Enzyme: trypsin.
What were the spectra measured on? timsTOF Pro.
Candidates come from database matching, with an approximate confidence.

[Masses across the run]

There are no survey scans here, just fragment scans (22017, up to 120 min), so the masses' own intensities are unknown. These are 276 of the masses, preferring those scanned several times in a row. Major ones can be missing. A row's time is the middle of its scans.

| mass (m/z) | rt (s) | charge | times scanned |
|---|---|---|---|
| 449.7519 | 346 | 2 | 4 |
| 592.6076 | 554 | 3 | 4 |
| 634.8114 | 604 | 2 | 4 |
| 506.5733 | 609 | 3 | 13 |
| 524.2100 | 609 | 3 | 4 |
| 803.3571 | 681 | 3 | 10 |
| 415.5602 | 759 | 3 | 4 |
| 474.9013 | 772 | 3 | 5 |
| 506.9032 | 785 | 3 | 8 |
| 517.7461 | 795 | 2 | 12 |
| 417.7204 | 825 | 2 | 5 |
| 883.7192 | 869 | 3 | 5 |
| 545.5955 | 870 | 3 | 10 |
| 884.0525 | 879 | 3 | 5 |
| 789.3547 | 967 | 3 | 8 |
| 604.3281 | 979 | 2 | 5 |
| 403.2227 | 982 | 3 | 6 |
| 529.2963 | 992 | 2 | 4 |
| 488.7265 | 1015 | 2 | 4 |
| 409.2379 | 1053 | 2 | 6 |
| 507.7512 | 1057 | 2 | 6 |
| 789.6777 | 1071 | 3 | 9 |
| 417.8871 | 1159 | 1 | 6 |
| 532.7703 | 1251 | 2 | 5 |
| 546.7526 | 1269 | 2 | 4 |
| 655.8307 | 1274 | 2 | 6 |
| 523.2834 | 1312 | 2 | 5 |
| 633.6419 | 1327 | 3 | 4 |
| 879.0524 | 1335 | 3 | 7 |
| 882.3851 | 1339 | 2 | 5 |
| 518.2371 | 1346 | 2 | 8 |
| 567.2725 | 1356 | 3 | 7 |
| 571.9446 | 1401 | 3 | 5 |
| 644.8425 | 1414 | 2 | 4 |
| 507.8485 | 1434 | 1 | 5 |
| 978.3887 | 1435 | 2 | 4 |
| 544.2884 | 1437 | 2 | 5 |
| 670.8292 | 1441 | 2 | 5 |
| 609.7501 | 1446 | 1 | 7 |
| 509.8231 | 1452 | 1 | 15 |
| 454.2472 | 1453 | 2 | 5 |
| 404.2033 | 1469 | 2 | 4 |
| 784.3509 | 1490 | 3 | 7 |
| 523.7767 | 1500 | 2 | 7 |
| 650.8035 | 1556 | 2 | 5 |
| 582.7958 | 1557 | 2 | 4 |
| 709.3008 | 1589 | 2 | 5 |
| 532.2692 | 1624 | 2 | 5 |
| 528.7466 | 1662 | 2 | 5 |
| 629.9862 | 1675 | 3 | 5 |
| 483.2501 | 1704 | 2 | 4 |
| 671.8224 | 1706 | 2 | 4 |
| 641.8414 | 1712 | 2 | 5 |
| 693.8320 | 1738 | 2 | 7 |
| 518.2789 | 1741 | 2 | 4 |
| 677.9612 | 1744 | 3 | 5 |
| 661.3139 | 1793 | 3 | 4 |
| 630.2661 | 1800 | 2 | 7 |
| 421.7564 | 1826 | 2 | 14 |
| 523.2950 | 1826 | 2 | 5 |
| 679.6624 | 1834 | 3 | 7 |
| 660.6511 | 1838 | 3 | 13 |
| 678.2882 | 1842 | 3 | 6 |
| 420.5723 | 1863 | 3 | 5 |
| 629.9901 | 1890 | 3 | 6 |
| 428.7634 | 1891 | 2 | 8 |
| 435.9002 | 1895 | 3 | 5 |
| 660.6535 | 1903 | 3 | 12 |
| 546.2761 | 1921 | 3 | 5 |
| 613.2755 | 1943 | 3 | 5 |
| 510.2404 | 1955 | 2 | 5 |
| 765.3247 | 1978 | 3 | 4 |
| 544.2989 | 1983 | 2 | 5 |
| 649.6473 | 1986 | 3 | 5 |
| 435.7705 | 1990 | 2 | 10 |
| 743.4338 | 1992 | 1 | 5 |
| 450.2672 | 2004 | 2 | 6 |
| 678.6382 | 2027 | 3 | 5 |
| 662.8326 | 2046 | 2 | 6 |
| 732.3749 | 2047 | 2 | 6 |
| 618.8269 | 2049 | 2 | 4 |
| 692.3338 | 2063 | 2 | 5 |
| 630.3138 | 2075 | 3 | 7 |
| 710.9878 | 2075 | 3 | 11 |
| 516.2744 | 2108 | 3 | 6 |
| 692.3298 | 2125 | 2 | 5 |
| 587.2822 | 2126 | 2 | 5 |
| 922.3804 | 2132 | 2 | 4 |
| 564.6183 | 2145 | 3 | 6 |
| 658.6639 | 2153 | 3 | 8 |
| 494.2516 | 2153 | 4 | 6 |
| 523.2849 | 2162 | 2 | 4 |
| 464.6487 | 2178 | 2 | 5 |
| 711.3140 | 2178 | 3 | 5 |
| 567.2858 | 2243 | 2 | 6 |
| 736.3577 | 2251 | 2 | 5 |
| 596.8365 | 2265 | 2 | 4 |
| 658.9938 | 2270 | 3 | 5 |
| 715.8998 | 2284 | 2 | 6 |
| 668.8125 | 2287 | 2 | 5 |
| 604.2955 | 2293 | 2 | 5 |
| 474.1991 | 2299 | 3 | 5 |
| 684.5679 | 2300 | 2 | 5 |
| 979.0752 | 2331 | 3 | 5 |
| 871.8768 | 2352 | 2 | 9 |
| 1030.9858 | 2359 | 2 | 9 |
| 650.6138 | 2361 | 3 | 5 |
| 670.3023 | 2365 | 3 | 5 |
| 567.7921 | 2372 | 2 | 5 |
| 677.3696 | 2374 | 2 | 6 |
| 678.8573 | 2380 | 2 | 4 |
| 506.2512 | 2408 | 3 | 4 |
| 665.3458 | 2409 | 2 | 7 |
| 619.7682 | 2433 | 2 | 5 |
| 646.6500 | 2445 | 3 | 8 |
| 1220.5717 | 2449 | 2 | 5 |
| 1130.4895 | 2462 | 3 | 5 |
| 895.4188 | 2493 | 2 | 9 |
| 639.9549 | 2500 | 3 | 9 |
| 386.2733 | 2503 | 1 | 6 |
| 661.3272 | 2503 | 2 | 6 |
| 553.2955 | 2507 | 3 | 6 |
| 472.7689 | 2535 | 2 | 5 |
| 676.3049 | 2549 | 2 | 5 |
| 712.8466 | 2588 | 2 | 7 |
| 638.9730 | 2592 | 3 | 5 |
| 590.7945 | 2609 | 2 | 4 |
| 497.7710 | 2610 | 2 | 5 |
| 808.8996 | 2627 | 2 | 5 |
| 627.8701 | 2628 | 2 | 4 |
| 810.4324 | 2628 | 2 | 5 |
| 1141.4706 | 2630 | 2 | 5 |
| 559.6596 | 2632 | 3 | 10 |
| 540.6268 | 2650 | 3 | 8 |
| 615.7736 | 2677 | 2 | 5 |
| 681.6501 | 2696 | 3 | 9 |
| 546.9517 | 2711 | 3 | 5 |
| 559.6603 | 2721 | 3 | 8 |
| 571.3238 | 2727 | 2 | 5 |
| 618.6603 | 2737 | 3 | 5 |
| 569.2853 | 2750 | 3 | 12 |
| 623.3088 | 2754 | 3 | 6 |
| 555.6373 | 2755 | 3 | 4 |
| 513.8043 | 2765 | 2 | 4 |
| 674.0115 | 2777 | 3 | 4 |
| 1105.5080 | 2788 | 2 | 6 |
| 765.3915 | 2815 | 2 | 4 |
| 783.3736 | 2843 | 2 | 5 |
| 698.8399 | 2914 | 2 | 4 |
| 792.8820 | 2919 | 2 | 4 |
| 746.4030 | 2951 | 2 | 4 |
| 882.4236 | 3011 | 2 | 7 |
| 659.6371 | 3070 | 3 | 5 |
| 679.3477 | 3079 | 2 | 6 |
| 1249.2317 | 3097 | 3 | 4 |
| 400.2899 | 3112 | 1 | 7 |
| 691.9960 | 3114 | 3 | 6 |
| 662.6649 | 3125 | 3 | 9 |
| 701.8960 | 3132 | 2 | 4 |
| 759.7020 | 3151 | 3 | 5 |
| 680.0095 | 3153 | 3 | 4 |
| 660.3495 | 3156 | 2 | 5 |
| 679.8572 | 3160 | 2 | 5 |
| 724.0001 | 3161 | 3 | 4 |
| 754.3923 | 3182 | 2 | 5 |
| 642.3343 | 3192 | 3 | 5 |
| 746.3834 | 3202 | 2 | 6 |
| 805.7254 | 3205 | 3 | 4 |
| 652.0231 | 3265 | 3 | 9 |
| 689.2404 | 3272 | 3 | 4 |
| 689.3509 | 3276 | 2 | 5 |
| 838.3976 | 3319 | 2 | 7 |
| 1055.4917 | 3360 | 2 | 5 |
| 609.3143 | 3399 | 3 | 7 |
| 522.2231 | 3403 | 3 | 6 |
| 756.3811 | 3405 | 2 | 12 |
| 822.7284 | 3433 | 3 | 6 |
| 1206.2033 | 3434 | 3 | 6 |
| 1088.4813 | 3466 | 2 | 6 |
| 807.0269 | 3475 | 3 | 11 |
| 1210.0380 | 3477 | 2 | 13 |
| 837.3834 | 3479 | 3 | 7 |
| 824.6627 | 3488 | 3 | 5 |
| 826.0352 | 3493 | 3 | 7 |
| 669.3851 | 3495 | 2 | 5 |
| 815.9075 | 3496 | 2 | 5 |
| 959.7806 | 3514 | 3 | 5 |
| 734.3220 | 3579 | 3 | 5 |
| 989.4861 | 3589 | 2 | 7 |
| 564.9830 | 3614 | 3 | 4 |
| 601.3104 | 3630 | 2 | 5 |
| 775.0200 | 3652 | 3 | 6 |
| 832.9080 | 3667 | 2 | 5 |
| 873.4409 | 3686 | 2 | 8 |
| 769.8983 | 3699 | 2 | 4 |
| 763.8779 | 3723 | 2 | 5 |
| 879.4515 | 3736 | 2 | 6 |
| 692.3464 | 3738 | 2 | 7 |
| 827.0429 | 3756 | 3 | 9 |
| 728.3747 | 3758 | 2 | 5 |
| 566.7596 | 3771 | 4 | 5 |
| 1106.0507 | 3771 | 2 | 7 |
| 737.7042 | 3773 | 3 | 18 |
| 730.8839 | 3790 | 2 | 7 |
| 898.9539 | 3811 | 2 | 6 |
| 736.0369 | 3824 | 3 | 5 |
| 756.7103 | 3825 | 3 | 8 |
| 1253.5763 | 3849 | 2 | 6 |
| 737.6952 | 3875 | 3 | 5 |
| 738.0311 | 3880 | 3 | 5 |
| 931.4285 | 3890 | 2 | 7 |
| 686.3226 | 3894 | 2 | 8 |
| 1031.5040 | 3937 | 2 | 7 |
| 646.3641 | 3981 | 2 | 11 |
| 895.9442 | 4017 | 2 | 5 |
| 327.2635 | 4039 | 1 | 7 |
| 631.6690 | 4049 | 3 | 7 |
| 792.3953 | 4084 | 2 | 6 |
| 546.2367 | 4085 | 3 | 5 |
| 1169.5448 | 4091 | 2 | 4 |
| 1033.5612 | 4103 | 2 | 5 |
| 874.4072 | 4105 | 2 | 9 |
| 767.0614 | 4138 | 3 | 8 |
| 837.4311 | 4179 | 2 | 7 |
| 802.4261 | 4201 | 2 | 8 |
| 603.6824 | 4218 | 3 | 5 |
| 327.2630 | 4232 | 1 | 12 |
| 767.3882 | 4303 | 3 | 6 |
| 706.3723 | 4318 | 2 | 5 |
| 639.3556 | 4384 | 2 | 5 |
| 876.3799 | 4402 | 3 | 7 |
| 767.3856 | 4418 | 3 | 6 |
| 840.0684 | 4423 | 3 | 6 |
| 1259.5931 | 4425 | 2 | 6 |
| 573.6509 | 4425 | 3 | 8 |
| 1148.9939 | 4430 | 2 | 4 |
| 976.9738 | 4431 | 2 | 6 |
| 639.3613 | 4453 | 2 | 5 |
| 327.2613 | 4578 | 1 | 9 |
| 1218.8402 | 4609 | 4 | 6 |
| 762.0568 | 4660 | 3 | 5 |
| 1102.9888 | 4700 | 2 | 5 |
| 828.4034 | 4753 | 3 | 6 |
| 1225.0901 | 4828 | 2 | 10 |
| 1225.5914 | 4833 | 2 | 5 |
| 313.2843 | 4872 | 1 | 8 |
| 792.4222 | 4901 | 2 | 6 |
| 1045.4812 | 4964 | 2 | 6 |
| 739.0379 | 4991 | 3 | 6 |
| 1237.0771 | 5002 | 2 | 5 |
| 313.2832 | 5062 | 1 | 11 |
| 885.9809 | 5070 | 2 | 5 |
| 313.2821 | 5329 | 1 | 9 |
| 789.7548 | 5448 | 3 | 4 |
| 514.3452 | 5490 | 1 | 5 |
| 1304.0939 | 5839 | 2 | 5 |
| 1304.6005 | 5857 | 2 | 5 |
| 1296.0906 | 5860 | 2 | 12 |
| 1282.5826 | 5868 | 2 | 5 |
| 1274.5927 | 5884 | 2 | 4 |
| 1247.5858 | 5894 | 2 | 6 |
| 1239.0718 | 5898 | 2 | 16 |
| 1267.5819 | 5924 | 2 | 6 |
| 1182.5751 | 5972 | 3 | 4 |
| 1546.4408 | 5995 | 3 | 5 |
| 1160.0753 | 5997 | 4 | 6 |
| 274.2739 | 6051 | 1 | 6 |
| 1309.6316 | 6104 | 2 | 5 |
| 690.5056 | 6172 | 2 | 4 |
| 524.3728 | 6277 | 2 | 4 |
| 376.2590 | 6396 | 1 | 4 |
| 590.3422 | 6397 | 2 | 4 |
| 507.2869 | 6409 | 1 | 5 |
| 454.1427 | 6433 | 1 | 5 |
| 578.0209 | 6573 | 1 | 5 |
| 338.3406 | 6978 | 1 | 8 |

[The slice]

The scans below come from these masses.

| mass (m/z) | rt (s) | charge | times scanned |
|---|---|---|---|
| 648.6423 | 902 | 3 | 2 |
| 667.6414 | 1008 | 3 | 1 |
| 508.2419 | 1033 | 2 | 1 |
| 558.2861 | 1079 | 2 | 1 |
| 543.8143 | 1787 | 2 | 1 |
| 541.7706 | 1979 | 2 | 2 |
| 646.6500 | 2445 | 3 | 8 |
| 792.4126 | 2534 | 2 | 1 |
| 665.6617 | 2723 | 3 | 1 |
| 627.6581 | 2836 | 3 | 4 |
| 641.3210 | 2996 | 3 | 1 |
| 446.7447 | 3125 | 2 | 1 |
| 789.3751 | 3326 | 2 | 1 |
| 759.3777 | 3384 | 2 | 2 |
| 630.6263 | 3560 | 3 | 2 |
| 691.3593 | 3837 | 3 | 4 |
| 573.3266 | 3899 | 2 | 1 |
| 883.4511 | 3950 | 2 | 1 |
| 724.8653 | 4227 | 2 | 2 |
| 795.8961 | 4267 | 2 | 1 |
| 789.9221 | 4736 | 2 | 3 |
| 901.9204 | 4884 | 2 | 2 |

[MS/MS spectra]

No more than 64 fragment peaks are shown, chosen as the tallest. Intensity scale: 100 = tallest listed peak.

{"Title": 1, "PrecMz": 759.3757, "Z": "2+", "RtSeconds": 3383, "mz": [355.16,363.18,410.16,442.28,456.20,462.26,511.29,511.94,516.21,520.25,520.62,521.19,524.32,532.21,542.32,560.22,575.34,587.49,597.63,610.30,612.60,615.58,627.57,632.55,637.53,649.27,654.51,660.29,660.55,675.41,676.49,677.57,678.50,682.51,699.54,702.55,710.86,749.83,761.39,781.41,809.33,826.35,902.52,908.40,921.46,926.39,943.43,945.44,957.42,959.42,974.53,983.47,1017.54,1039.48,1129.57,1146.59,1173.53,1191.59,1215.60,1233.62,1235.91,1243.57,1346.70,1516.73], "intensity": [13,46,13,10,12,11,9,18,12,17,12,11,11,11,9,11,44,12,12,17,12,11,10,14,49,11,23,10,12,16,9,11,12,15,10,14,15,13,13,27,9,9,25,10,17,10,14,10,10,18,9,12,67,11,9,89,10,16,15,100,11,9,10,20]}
Top hit: GNISEDDLVLVSEK
Probability: 0.99
Labelled peaks:
363.18: y3
462.26: y4
575.34: y5
902.52: y8
1017.54: y9
1146.59: y10
1233.62: y11
1346.70: y12
943.43: b9
1129.57: y10-NH3
1215.60: y11-H2O
355.16: b4-NH3
826.35: b8-H2O
1039.48: b10-NH3

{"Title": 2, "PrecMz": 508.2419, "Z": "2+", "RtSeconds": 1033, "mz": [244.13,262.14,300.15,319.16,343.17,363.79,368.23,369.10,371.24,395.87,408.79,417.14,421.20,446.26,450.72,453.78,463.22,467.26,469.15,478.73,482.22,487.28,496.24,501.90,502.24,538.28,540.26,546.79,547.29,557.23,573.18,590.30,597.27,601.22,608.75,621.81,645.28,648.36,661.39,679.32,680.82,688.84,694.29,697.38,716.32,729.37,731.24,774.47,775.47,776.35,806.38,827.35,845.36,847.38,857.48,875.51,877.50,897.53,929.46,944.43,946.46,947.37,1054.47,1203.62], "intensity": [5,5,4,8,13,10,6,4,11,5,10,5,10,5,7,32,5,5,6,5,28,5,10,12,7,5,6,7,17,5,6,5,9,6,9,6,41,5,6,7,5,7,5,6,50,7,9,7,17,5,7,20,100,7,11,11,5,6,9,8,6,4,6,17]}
Top hit: AVEAYYGDK
Probability: 0.99
Labelled peaks:
262.14: y2
319.16: y3
482.22: y4
645.28: y5
716.32: y6
845.36: y7
944.43: y8
300.15: b3
244.13: y2-H2O
827.35: y7-H2O
463.22: internal-VEAY

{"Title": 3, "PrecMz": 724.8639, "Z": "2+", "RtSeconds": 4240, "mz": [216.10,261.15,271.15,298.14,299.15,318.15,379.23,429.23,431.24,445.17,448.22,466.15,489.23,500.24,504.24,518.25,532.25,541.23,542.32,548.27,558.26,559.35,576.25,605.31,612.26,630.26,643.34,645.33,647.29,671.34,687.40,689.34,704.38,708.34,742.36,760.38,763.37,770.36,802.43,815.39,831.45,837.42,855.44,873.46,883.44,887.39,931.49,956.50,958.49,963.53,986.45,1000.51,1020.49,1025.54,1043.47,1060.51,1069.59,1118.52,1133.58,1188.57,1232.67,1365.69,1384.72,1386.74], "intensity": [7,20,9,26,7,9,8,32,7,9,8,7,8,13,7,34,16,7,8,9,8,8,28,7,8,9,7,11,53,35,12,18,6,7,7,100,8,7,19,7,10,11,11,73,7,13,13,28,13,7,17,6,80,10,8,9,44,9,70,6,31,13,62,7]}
Top hit: DTVLM(ox)LIEEQNK
Probability: 0.99
Labelled peaks:
261.15: y2
518.25: y4
647.29: y5
760.38: y6
873.46: y7
1020.49: y8
1133.58: y9
429.23: b4
689.34: b6
802.43: b7
931.49: b8
1060.51: b9
1188.57: b10
500.24: y4-H2O
630.26: y5-NH3
742.36: y6-H2O
855.44: y7-H2O
956.50: y8-CH4SO
298.14: b3-H2O
558.26: b5-H2O
671.34: b6-H2O

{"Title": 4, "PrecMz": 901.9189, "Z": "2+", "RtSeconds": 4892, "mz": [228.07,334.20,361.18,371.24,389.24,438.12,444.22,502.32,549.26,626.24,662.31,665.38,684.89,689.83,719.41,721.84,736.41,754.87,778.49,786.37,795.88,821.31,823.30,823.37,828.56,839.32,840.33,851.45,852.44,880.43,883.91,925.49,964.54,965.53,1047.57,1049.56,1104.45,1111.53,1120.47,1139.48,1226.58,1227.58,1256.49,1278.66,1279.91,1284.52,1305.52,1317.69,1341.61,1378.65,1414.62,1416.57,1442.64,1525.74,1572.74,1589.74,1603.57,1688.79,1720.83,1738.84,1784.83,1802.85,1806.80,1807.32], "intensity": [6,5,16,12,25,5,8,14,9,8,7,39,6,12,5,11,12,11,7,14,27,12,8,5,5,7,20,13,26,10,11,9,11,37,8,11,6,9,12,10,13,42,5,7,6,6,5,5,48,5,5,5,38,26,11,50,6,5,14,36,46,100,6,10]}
Top hit: GGVFTDDM(ox)IDAYIELK
Probability: 0.99
Labelled peaks:
389.24: y3
502.32: y4
665.38: y5
736.41: y6
851.45: y7
964.54: y8
1226.58: y10
1341.61: y11
721.84: y12++
1589.74: y13
1688.79: y14
361.18: b4
839.32: b8
1414.62: b13
719.41: y6-NH3
1047.57: y9-CH4SO
662.31: y11-H2O++
1525.74: y13-CH4SO
1572.74: y13-NH3
786.37: y13-H2O++
444.22: b5-H2O
821.31: b8-H2O
1120.47: b11-H2O
1802.85: parent

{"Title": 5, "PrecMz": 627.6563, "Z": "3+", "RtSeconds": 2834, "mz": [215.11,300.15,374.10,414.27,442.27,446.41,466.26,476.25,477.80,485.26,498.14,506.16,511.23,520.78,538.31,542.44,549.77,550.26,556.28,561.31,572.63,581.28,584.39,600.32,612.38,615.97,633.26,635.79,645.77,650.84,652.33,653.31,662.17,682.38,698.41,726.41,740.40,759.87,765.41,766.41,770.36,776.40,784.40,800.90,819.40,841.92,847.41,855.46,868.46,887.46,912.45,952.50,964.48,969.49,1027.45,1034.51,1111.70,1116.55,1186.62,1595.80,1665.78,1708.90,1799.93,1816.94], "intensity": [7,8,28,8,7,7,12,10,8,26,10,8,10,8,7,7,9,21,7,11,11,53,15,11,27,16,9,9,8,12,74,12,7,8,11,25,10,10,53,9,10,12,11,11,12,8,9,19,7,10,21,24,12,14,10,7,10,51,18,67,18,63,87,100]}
Top hit: TAIRVANQDM(ox)LADFTAK
Probability: 0.99
Labelled peaks:
466.26: y4
581.28: y5
652.33: y6
765.41: y7
912.45: y8
1595.80: y14
442.27: b4
612.38: b6
726.41: b7
485.26: b9++
1116.55: b10
650.84: b12++
952.50: b9-NH3
476.25: b9-H2O++
549.77: b10-H2O++
550.26: b10-NH3++
584.39: a6
300.15: internal-LAD

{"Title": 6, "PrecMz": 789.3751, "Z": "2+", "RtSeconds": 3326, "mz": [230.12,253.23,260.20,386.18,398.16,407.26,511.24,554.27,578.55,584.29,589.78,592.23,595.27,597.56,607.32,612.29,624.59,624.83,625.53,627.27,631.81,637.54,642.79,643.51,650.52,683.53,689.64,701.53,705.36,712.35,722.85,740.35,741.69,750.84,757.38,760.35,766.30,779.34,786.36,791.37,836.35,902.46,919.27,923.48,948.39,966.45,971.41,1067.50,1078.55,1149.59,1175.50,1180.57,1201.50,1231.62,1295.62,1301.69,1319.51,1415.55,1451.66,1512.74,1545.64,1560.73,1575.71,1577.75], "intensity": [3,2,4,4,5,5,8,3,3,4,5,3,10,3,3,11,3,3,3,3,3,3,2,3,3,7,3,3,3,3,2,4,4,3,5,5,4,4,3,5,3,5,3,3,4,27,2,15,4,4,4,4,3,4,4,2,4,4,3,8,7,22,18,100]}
Top hit: PGQDLTPM(ox)DAEFLK
Probability: 0.99
Labelled peaks:
260.20: y2
407.26: y3
966.45: y8
1067.50: y9
1180.57: y10
1295.62: y11
712.35: y12++
398.16: b4
511.24: b5
612.29: b6
971.41: b9
595.27: b6-NH3
584.29: a6
757.38: parent-CH4SO++

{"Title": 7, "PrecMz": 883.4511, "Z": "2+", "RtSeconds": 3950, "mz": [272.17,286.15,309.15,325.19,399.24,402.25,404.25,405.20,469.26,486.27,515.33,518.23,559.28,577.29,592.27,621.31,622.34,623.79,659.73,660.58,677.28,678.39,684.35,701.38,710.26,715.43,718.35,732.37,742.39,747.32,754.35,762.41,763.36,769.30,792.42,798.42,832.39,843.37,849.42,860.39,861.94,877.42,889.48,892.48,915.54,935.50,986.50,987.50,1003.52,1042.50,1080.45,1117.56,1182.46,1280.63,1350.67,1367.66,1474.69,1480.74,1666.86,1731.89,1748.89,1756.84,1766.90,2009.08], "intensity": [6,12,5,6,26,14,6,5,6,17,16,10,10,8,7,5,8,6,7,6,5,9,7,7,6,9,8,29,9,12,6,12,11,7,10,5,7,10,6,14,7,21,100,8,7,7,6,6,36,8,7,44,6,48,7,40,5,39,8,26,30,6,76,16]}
Top hit: VWLSYNNPNYLVQR
Probability: 0.99
Labelled peaks:
402.25: y3
515.33: y4
678.39: y5
792.42: y6
889.48: y7
1003.52: y8
1117.56: y9
559.28: y9++
1280.63: y10
1367.66: y11
684.35: y11++
1480.74: y12
1666.86: y13
286.15: b2
399.24: b3
486.27: b4
763.36: b6
877.42: b7
986.50: y8-NH3
1350.67: y11-NH3
732.37: y12-NH3++
860.39: b7-NH3
849.42: a7
987.50: y8-NH3 M+1

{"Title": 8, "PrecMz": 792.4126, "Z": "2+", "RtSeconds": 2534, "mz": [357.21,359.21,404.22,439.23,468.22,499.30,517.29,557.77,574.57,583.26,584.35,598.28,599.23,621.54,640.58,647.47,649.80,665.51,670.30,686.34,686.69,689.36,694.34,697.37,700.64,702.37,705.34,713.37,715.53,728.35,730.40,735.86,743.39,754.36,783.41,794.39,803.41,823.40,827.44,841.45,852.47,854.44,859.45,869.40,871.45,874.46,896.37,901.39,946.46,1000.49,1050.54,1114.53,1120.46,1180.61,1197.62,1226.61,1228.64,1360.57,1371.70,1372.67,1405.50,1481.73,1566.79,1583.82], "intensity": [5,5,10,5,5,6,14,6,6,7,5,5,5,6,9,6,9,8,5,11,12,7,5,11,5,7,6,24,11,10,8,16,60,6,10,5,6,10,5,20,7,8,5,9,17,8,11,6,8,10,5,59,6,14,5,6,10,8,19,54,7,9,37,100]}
Top hit: LVSGLNEQPELQEK
Probability: 0.99
Labelled peaks:
404.22: y3
517.29: y4
743.39: y6
871.45: y7
1000.49: y8
1114.53: y9
557.77: y9++
1371.70: y12
686.34: y12++
735.86: y13++
357.21: b4
584.35: b6
713.37: b7
841.45: b8
1180.61: b11
783.41: parent-H2O++
1583.82: parent

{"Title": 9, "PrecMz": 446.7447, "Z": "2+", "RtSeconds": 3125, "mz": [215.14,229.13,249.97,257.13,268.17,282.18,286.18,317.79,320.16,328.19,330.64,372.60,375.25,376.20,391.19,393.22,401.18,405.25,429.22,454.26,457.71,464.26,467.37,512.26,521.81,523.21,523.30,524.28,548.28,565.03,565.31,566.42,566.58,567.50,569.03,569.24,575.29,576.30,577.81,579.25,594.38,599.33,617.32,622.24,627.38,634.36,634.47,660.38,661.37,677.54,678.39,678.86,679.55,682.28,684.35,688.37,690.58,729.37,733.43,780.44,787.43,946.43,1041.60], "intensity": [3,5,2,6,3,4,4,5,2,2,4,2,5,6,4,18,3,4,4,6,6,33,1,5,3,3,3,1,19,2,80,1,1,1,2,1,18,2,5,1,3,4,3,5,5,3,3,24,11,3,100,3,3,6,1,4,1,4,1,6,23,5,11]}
Top hit: DVLTAFAR
Probability: 0.99
Labelled peaks:
393.22: y3
464.26: y4
565.31: y5
678.39: y6
328.19: b3
229.13: y2-NH3
376.20: y3-NH3
548.28: y5-NH3
660.38: y6-H2O
391.19: internal-TAFA

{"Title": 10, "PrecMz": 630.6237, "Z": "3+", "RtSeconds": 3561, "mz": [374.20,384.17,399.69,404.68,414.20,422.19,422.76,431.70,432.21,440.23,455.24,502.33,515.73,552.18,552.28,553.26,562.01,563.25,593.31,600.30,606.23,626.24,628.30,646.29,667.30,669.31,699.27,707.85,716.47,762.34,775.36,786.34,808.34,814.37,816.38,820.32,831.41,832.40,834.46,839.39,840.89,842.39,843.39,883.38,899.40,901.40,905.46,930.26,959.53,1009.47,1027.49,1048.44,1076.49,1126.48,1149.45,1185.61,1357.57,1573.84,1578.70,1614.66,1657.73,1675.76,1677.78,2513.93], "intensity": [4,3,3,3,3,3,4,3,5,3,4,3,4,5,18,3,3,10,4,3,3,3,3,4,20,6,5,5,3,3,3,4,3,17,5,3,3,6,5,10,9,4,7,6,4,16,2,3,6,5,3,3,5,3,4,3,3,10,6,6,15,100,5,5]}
Top hit: DVPTREGSFSFDDYVR
Probability: 0.90
Labelled peaks:
552.28: y4
667.30: y5
814.37: y6
901.40: y7
1578.70: y13
1675.76: y14
842.39: b8
1076.49: b10
883.38: y7-H2O
515.73: y8-H2O++
1657.73: y14-H2O
628.30: internal-PTREGS

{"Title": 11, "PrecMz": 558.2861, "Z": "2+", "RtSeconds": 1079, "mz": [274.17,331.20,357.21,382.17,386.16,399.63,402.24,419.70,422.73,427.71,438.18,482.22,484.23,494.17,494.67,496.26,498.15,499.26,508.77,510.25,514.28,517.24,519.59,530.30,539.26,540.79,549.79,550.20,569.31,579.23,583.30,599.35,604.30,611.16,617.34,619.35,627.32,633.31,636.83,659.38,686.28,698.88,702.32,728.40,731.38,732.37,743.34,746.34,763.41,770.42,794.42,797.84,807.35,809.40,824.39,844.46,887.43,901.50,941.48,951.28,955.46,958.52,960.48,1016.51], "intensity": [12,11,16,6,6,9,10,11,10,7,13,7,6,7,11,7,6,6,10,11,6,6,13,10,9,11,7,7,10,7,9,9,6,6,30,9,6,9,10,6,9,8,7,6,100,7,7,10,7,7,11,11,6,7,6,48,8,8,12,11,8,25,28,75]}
Top hit: VGDINSQAGVR
Probability: 0.99
Labelled peaks:
402.24: y4
530.30: y5
617.34: y6
731.38: y7
844.46: y8
422.73: y8++
1016.51: y10
499.26: b5
941.48: b10
482.22: b5-NH3
824.39: b9-H2O
549.79: parent-NH3++

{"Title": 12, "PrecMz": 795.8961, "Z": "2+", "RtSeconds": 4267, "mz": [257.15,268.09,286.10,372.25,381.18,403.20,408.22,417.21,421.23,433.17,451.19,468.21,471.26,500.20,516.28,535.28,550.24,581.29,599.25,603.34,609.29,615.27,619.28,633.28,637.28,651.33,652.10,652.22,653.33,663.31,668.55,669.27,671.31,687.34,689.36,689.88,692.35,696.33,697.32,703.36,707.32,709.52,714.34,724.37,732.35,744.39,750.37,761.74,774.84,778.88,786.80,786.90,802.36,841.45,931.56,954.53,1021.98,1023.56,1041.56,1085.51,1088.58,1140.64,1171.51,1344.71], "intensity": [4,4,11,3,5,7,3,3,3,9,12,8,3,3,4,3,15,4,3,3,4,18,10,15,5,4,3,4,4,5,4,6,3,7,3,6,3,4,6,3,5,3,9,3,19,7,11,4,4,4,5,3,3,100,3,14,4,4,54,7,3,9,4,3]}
Top hit: DTSFVSLPGGNLEVR
Probability: 0.90
Labelled peaks:
744.39: y7
841.45: y8
421.23: y8++
954.53: y9
1041.56: y10
1140.64: y11
451.19: b4
550.24: b5
637.28: b6
750.37: b7
1023.56: y10-H2O
286.10: b3-H2O
433.17: b4-H2O
619.28: b6-H2O
732.35: b7-H2O
609.29: a6
786.90: parent-H2O++

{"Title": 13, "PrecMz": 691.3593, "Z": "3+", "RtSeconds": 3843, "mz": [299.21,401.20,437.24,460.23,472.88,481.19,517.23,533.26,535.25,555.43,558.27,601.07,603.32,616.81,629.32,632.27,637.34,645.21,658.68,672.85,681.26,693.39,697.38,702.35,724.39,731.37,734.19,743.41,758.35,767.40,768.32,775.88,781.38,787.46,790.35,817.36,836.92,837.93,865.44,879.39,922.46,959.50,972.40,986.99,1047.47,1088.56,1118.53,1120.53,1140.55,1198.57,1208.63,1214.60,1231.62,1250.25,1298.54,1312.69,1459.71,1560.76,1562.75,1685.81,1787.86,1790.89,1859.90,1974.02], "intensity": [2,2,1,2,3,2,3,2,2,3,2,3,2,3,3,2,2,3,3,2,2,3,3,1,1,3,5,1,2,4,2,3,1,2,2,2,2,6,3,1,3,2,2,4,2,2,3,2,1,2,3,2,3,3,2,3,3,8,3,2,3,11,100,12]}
Top hit: VIADLTDILAEKQEEEQK
Probability: 0.99
Labelled peaks:
533.26: y4
790.35: y6
1047.47: y8
1118.53: y9
1231.62: y10
672.85: y11++
1459.71: y12
1560.76: y13
1859.90: y16
986.99: y17++
1214.60: y10-NH3
697.38: b13-NH3++
401.20: internal-ADLT

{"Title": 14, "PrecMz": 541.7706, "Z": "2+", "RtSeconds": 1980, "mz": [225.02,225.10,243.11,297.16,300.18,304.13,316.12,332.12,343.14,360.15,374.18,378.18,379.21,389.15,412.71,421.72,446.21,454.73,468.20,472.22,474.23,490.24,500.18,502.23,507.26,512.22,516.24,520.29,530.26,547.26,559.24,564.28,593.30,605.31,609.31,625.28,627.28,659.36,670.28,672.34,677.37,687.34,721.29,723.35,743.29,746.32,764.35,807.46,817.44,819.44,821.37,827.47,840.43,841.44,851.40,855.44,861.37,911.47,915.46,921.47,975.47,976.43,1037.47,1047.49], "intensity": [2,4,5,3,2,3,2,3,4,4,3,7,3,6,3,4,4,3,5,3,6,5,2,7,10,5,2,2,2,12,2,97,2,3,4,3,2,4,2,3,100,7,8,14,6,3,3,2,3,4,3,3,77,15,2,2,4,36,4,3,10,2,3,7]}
Top hit: GNAYLGQGFR
Probability: 0.99
Labelled peaks:
379.21: y3
507.26: y4
564.28: y5
677.37: y6
840.43: y7
911.47: y8
547.26: y5-NH3
225.10: b3-H2O
389.15: b4-NH3
502.23: b5-NH3

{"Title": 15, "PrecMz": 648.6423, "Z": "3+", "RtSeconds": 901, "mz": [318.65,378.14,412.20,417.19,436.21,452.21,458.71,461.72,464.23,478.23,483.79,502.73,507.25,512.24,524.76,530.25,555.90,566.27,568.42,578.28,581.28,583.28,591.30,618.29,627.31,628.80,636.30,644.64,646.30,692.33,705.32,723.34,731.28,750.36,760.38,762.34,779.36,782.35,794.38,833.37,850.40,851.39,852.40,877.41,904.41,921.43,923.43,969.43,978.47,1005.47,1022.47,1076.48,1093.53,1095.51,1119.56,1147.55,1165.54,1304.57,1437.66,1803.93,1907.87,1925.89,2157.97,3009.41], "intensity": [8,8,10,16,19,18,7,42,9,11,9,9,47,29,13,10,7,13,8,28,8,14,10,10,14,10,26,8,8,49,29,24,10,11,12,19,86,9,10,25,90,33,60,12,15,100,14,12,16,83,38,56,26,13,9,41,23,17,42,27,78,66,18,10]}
Top hit: SRAYSASQATAASNAASSSR
Probability: 0.99
Labelled peaks:
436.21: y4
507.25: y5
578.28: y6
692.33: y7
779.36: y8
850.40: y9
921.43: y10
1022.47: y11
1093.53: y12
478.23: b4
636.30: b6
318.65: b6++
723.34: b7
851.39: b8
461.72: b9++
512.24: b10++
1165.54: b12
583.28: b12++
1437.66: b15
762.34: y8-NH3
833.37: y9-NH3
452.21: y10-H2O++
502.73: y11-H2O++
1076.48: y12-NH3
646.30: y14-NH3++
618.29: b6-H2O
705.32: b7-H2O
417.19: b8-H2O++
904.41: b9-H2O
1005.47: b10-H2O
1147.55: b12-H2O

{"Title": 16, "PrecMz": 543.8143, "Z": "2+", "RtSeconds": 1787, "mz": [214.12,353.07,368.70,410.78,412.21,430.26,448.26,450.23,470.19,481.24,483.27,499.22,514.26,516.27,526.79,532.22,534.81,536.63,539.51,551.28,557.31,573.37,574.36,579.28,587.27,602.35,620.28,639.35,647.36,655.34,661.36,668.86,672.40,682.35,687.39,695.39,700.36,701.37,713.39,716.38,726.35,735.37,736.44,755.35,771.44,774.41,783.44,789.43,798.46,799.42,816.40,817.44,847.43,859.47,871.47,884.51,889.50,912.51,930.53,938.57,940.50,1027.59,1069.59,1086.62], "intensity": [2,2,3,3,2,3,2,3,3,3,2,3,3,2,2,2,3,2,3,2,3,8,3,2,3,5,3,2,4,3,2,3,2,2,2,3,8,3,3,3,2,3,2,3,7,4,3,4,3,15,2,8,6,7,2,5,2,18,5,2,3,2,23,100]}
Top hit: RIEDVSVLR
Probability: 0.98
Labelled peaks:
573.37: y5
817.44: y7
930.53: y8
514.26: b4
700.36: b6
799.42: b7
912.51: b8
682.35: b6-H2O
534.81: parent-H2O++

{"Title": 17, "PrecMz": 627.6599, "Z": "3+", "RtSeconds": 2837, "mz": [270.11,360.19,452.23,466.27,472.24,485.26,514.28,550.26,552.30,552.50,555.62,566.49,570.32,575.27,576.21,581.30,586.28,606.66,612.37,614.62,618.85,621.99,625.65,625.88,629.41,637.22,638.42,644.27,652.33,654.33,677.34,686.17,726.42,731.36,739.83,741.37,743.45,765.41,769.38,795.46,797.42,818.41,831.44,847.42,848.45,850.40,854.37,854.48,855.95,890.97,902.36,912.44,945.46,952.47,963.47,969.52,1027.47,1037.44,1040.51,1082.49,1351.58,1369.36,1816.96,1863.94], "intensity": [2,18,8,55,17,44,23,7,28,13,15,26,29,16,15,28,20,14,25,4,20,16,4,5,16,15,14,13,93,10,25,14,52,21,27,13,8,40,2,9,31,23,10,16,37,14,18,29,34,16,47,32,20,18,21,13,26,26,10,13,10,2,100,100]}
Same precursor as scan 5 and at about the same time. Recurring here: that scan's b6, b7, b9++, y4, y5, y6, y7 and y8.
Top hit: TAIRVANQDM(ox)LADFTAK
Probability: 0.99
Labelled peaks:
466.27: y4
581.30: y5
652.33: y6
765.41: y7
912.44: y8
1027.47: y9
612.37: b6
726.42: b7
854.48: b8
969.52: b9
485.26: b9++
848.45: y8-CH4SO
963.47: y9-CH4SO
952.47: b9-NH3
550.26: b10-NH3++
621.99: parent-NH3+++

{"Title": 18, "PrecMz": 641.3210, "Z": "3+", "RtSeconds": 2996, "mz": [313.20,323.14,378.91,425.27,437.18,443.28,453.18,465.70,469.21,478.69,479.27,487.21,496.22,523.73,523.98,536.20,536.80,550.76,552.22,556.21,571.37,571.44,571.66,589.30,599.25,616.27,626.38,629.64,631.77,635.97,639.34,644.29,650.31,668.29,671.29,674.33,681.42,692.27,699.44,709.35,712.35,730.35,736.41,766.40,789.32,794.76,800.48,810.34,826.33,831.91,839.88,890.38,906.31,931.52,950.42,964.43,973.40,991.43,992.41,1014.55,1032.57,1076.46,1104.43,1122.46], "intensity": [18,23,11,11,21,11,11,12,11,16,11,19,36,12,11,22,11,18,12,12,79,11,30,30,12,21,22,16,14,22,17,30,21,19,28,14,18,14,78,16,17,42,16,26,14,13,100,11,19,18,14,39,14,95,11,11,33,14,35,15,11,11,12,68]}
Top hit: FADHQAGYTMTGAPTIIK
Probability: 0.90
Labelled peaks:
699.44: y7
800.48: y8
931.52: y9
1032.57: y10
599.25: b5
890.38: b8
991.43: b9
496.22: b9++
1122.46: b10
313.20: y6-NH3++
681.42: y7-H2O
1014.55: y10-H2O
453.18: b4-H2O
437.18: b8-NH3++
973.40: b9-H2O
487.21: b9-H2O++
631.77: b12-H2O++
425.27: internal-PTII

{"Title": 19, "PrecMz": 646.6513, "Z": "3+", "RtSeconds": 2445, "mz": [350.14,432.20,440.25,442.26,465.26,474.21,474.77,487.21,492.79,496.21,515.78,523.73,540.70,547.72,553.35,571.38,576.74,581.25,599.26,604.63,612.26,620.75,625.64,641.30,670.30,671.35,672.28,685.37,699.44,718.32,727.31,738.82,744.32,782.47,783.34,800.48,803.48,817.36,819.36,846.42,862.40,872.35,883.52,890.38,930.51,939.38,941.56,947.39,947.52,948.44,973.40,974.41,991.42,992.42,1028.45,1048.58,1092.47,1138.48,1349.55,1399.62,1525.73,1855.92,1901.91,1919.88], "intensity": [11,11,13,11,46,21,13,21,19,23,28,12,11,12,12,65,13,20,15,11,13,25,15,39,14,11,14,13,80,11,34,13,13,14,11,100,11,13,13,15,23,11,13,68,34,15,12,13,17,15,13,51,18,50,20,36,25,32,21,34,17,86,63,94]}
Compared with scan 18, the neutral mass is about 15.99 Da heavier. The peaks in common include that scan's b5, b8, b9, b9++, y7 and y8. Moved by the same mass: that scan's y9 to 947.52, y10 to 1048.58.
Top hit: FADHQAGYTM(ox)TGAPTIIK
Probability: 0.99
Labelled peaks:
571.38: y5
699.44: y7
800.48: y8
947.52: y9
1048.58: y10
599.26: b5
670.30: b6
727.31: b7
890.38: b8
991.42: b9
496.21: b9++
1138.48: b10
783.34: b15++
782.47: y8-H2O
930.51: y9-NH3
465.26: y9-H2O++
515.78: y10-H2O++
581.25: b5-H2O
973.40: b9-H2O
974.41: b9-NH3
487.21: b9-H2O++
1349.55: b13-H2O
350.14: internal-TM(ox)T

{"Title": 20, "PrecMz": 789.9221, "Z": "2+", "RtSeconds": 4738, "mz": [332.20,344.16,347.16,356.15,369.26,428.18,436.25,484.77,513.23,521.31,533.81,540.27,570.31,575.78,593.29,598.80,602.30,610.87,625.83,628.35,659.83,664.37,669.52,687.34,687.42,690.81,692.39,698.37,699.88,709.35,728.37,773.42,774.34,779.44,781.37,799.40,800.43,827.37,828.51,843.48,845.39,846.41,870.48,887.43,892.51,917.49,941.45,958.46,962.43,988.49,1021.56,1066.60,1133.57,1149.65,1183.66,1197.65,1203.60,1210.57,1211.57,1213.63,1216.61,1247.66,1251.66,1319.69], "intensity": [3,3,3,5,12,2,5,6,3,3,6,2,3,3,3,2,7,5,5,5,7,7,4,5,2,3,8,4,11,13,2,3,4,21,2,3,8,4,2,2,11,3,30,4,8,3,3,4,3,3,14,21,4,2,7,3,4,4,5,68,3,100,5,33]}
Top hit: no confident match

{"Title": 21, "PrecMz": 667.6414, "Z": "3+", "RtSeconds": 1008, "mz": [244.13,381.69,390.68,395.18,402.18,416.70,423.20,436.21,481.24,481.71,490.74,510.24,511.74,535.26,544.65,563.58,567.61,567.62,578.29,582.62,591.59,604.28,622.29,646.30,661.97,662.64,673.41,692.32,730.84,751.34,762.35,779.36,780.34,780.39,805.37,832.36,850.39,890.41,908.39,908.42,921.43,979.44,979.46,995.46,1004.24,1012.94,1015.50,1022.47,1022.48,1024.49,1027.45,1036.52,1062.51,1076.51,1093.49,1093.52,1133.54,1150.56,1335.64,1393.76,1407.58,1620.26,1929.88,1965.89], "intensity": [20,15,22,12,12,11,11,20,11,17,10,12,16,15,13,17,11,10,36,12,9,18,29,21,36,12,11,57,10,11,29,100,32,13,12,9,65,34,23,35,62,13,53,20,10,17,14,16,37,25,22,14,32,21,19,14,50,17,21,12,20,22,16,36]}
Against scan 15, this peptide measures about 57.00 Da heavier. Recurring here: that scan's y4, y6, y7, y8, y9, y10, y11 and y12.
Top hit: (cam)-SRAYSASQATAASNAASSSR
Probability: 0.65
Could also be: something unlisted (prob. 0.35)
Labelled peaks:
436.21: y4
578.29: y6
692.32: y7
779.36: y8
850.39: y9
921.43: y10
1022.48: y11
511.74: y11++
1093.52: y12
535.26: b4
622.29: b5
390.68: b7++
908.42: b8
979.46: b9
416.70: y9-H2O++
604.28: b5-H2O
762.35: b7-H2O
890.41: b8-H2O
481.71: b9-NH3++
1062.51: b10-H2O
1133.54: b11-H2O
646.30: b13-H2O++
661.97: parent-NH3+++
244.13: internal-ATA

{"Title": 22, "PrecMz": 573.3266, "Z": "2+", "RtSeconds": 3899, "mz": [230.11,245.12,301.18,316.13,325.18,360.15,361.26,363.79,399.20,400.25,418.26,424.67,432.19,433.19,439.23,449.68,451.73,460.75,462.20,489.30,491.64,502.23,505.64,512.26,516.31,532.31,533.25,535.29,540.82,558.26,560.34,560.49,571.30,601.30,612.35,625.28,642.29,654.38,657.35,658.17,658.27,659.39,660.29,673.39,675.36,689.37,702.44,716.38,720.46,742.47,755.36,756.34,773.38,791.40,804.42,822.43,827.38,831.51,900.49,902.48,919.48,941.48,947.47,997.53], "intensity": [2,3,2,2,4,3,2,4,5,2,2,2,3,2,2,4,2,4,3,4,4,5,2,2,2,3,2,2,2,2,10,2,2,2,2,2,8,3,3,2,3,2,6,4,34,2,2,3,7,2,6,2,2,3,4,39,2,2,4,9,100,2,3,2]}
Top hit: LLPFDAAGTLK
Probability: 0.99
Labelled peaks:
418.26: y4
489.30: y5
560.34: y6
675.36: y7
822.43: y8
919.48: y9
657.35: b6
400.25: y4-H2O
804.42: y8-H2O
451.73: y9-NH3++
360.15: internal-PFD
502.23: internal-PFDAA

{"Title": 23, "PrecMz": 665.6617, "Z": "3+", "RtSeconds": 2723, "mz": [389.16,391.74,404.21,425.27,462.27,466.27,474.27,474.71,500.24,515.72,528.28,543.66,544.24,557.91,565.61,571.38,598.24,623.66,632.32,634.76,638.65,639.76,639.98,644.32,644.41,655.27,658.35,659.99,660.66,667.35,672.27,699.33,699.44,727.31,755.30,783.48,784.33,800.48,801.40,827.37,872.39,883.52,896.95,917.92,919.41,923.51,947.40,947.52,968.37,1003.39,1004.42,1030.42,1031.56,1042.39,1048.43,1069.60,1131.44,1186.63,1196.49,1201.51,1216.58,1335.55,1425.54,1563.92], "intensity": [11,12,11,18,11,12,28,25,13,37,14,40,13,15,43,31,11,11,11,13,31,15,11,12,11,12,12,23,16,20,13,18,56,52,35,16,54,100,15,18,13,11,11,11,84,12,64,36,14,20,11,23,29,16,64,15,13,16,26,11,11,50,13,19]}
Top hit: FADH(cam)QAGYTM(ox)TGAPTIIK
Probability: 0.15
Could also be: (cam)-FADHQAGYTM(ox)TGAPTIIK (prob. 0.10); something unlisted (prob. 0.75)
Labelled peaks (top candidate):
571.38: y5
699.44: y7
800.48: y8
947.52: y9
727.31: b6
784.33: b7
947.40: b8
1048.43: b9
598.24: b10++
391.74: y8-H2O++
883.52: y9-CH4SO
1030.42: b9-H2O
515.72: b9-H2O++
639.76: b11-H2O++
1335.55: b12-H2O
644.32: parent-CH4SO+++
659.99: parent-NH3+++
425.27: internal-PTII

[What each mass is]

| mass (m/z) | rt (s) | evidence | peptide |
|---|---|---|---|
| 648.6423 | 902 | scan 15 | SRAYSASQATAASNAASSSR |
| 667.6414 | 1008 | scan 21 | (cam)-SRAYSASQATAASNAASSSR (uncertain) |
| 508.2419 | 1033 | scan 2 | AVEAYYGDK |
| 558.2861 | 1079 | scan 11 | VGDINSQAGVR |
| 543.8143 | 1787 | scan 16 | RIEDVSVLR |
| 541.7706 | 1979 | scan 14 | GNAYLGQGFR |
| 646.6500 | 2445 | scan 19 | FADHQAGYTM(ox)TGAPTIIK |
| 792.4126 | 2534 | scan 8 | LVSGLNEQPELQEK |
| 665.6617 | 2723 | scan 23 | FADH(cam)QAGYTM(ox)TGAPTIIK (only a guess) |
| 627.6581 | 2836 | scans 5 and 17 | TAIRVANQDM(ox)LADFTAK |
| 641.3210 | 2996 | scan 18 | FADHQAGYTMTGAPTIIK |
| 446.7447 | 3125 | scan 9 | DVLTAFAR |
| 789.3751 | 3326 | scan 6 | PGQDLTPM(ox)DAEFLK |
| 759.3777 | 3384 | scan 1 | GNISEDDLVLVSEK |
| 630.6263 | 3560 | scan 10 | DVPTREGSFSFDDYVR |
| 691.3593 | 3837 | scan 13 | VIADLTDILAEKQEEEQK |
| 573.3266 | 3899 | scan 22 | LLPFDAAGTLK |
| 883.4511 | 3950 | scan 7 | VWLSYNNPNYLVQR |
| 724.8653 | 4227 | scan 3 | DTVLM(ox)LIEEQNK |
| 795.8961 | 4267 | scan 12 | DTSFVSLPGGNLEVR |
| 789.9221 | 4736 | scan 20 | unknown |
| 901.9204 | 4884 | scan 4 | GGVFTDDM(ox)IDAYIELK |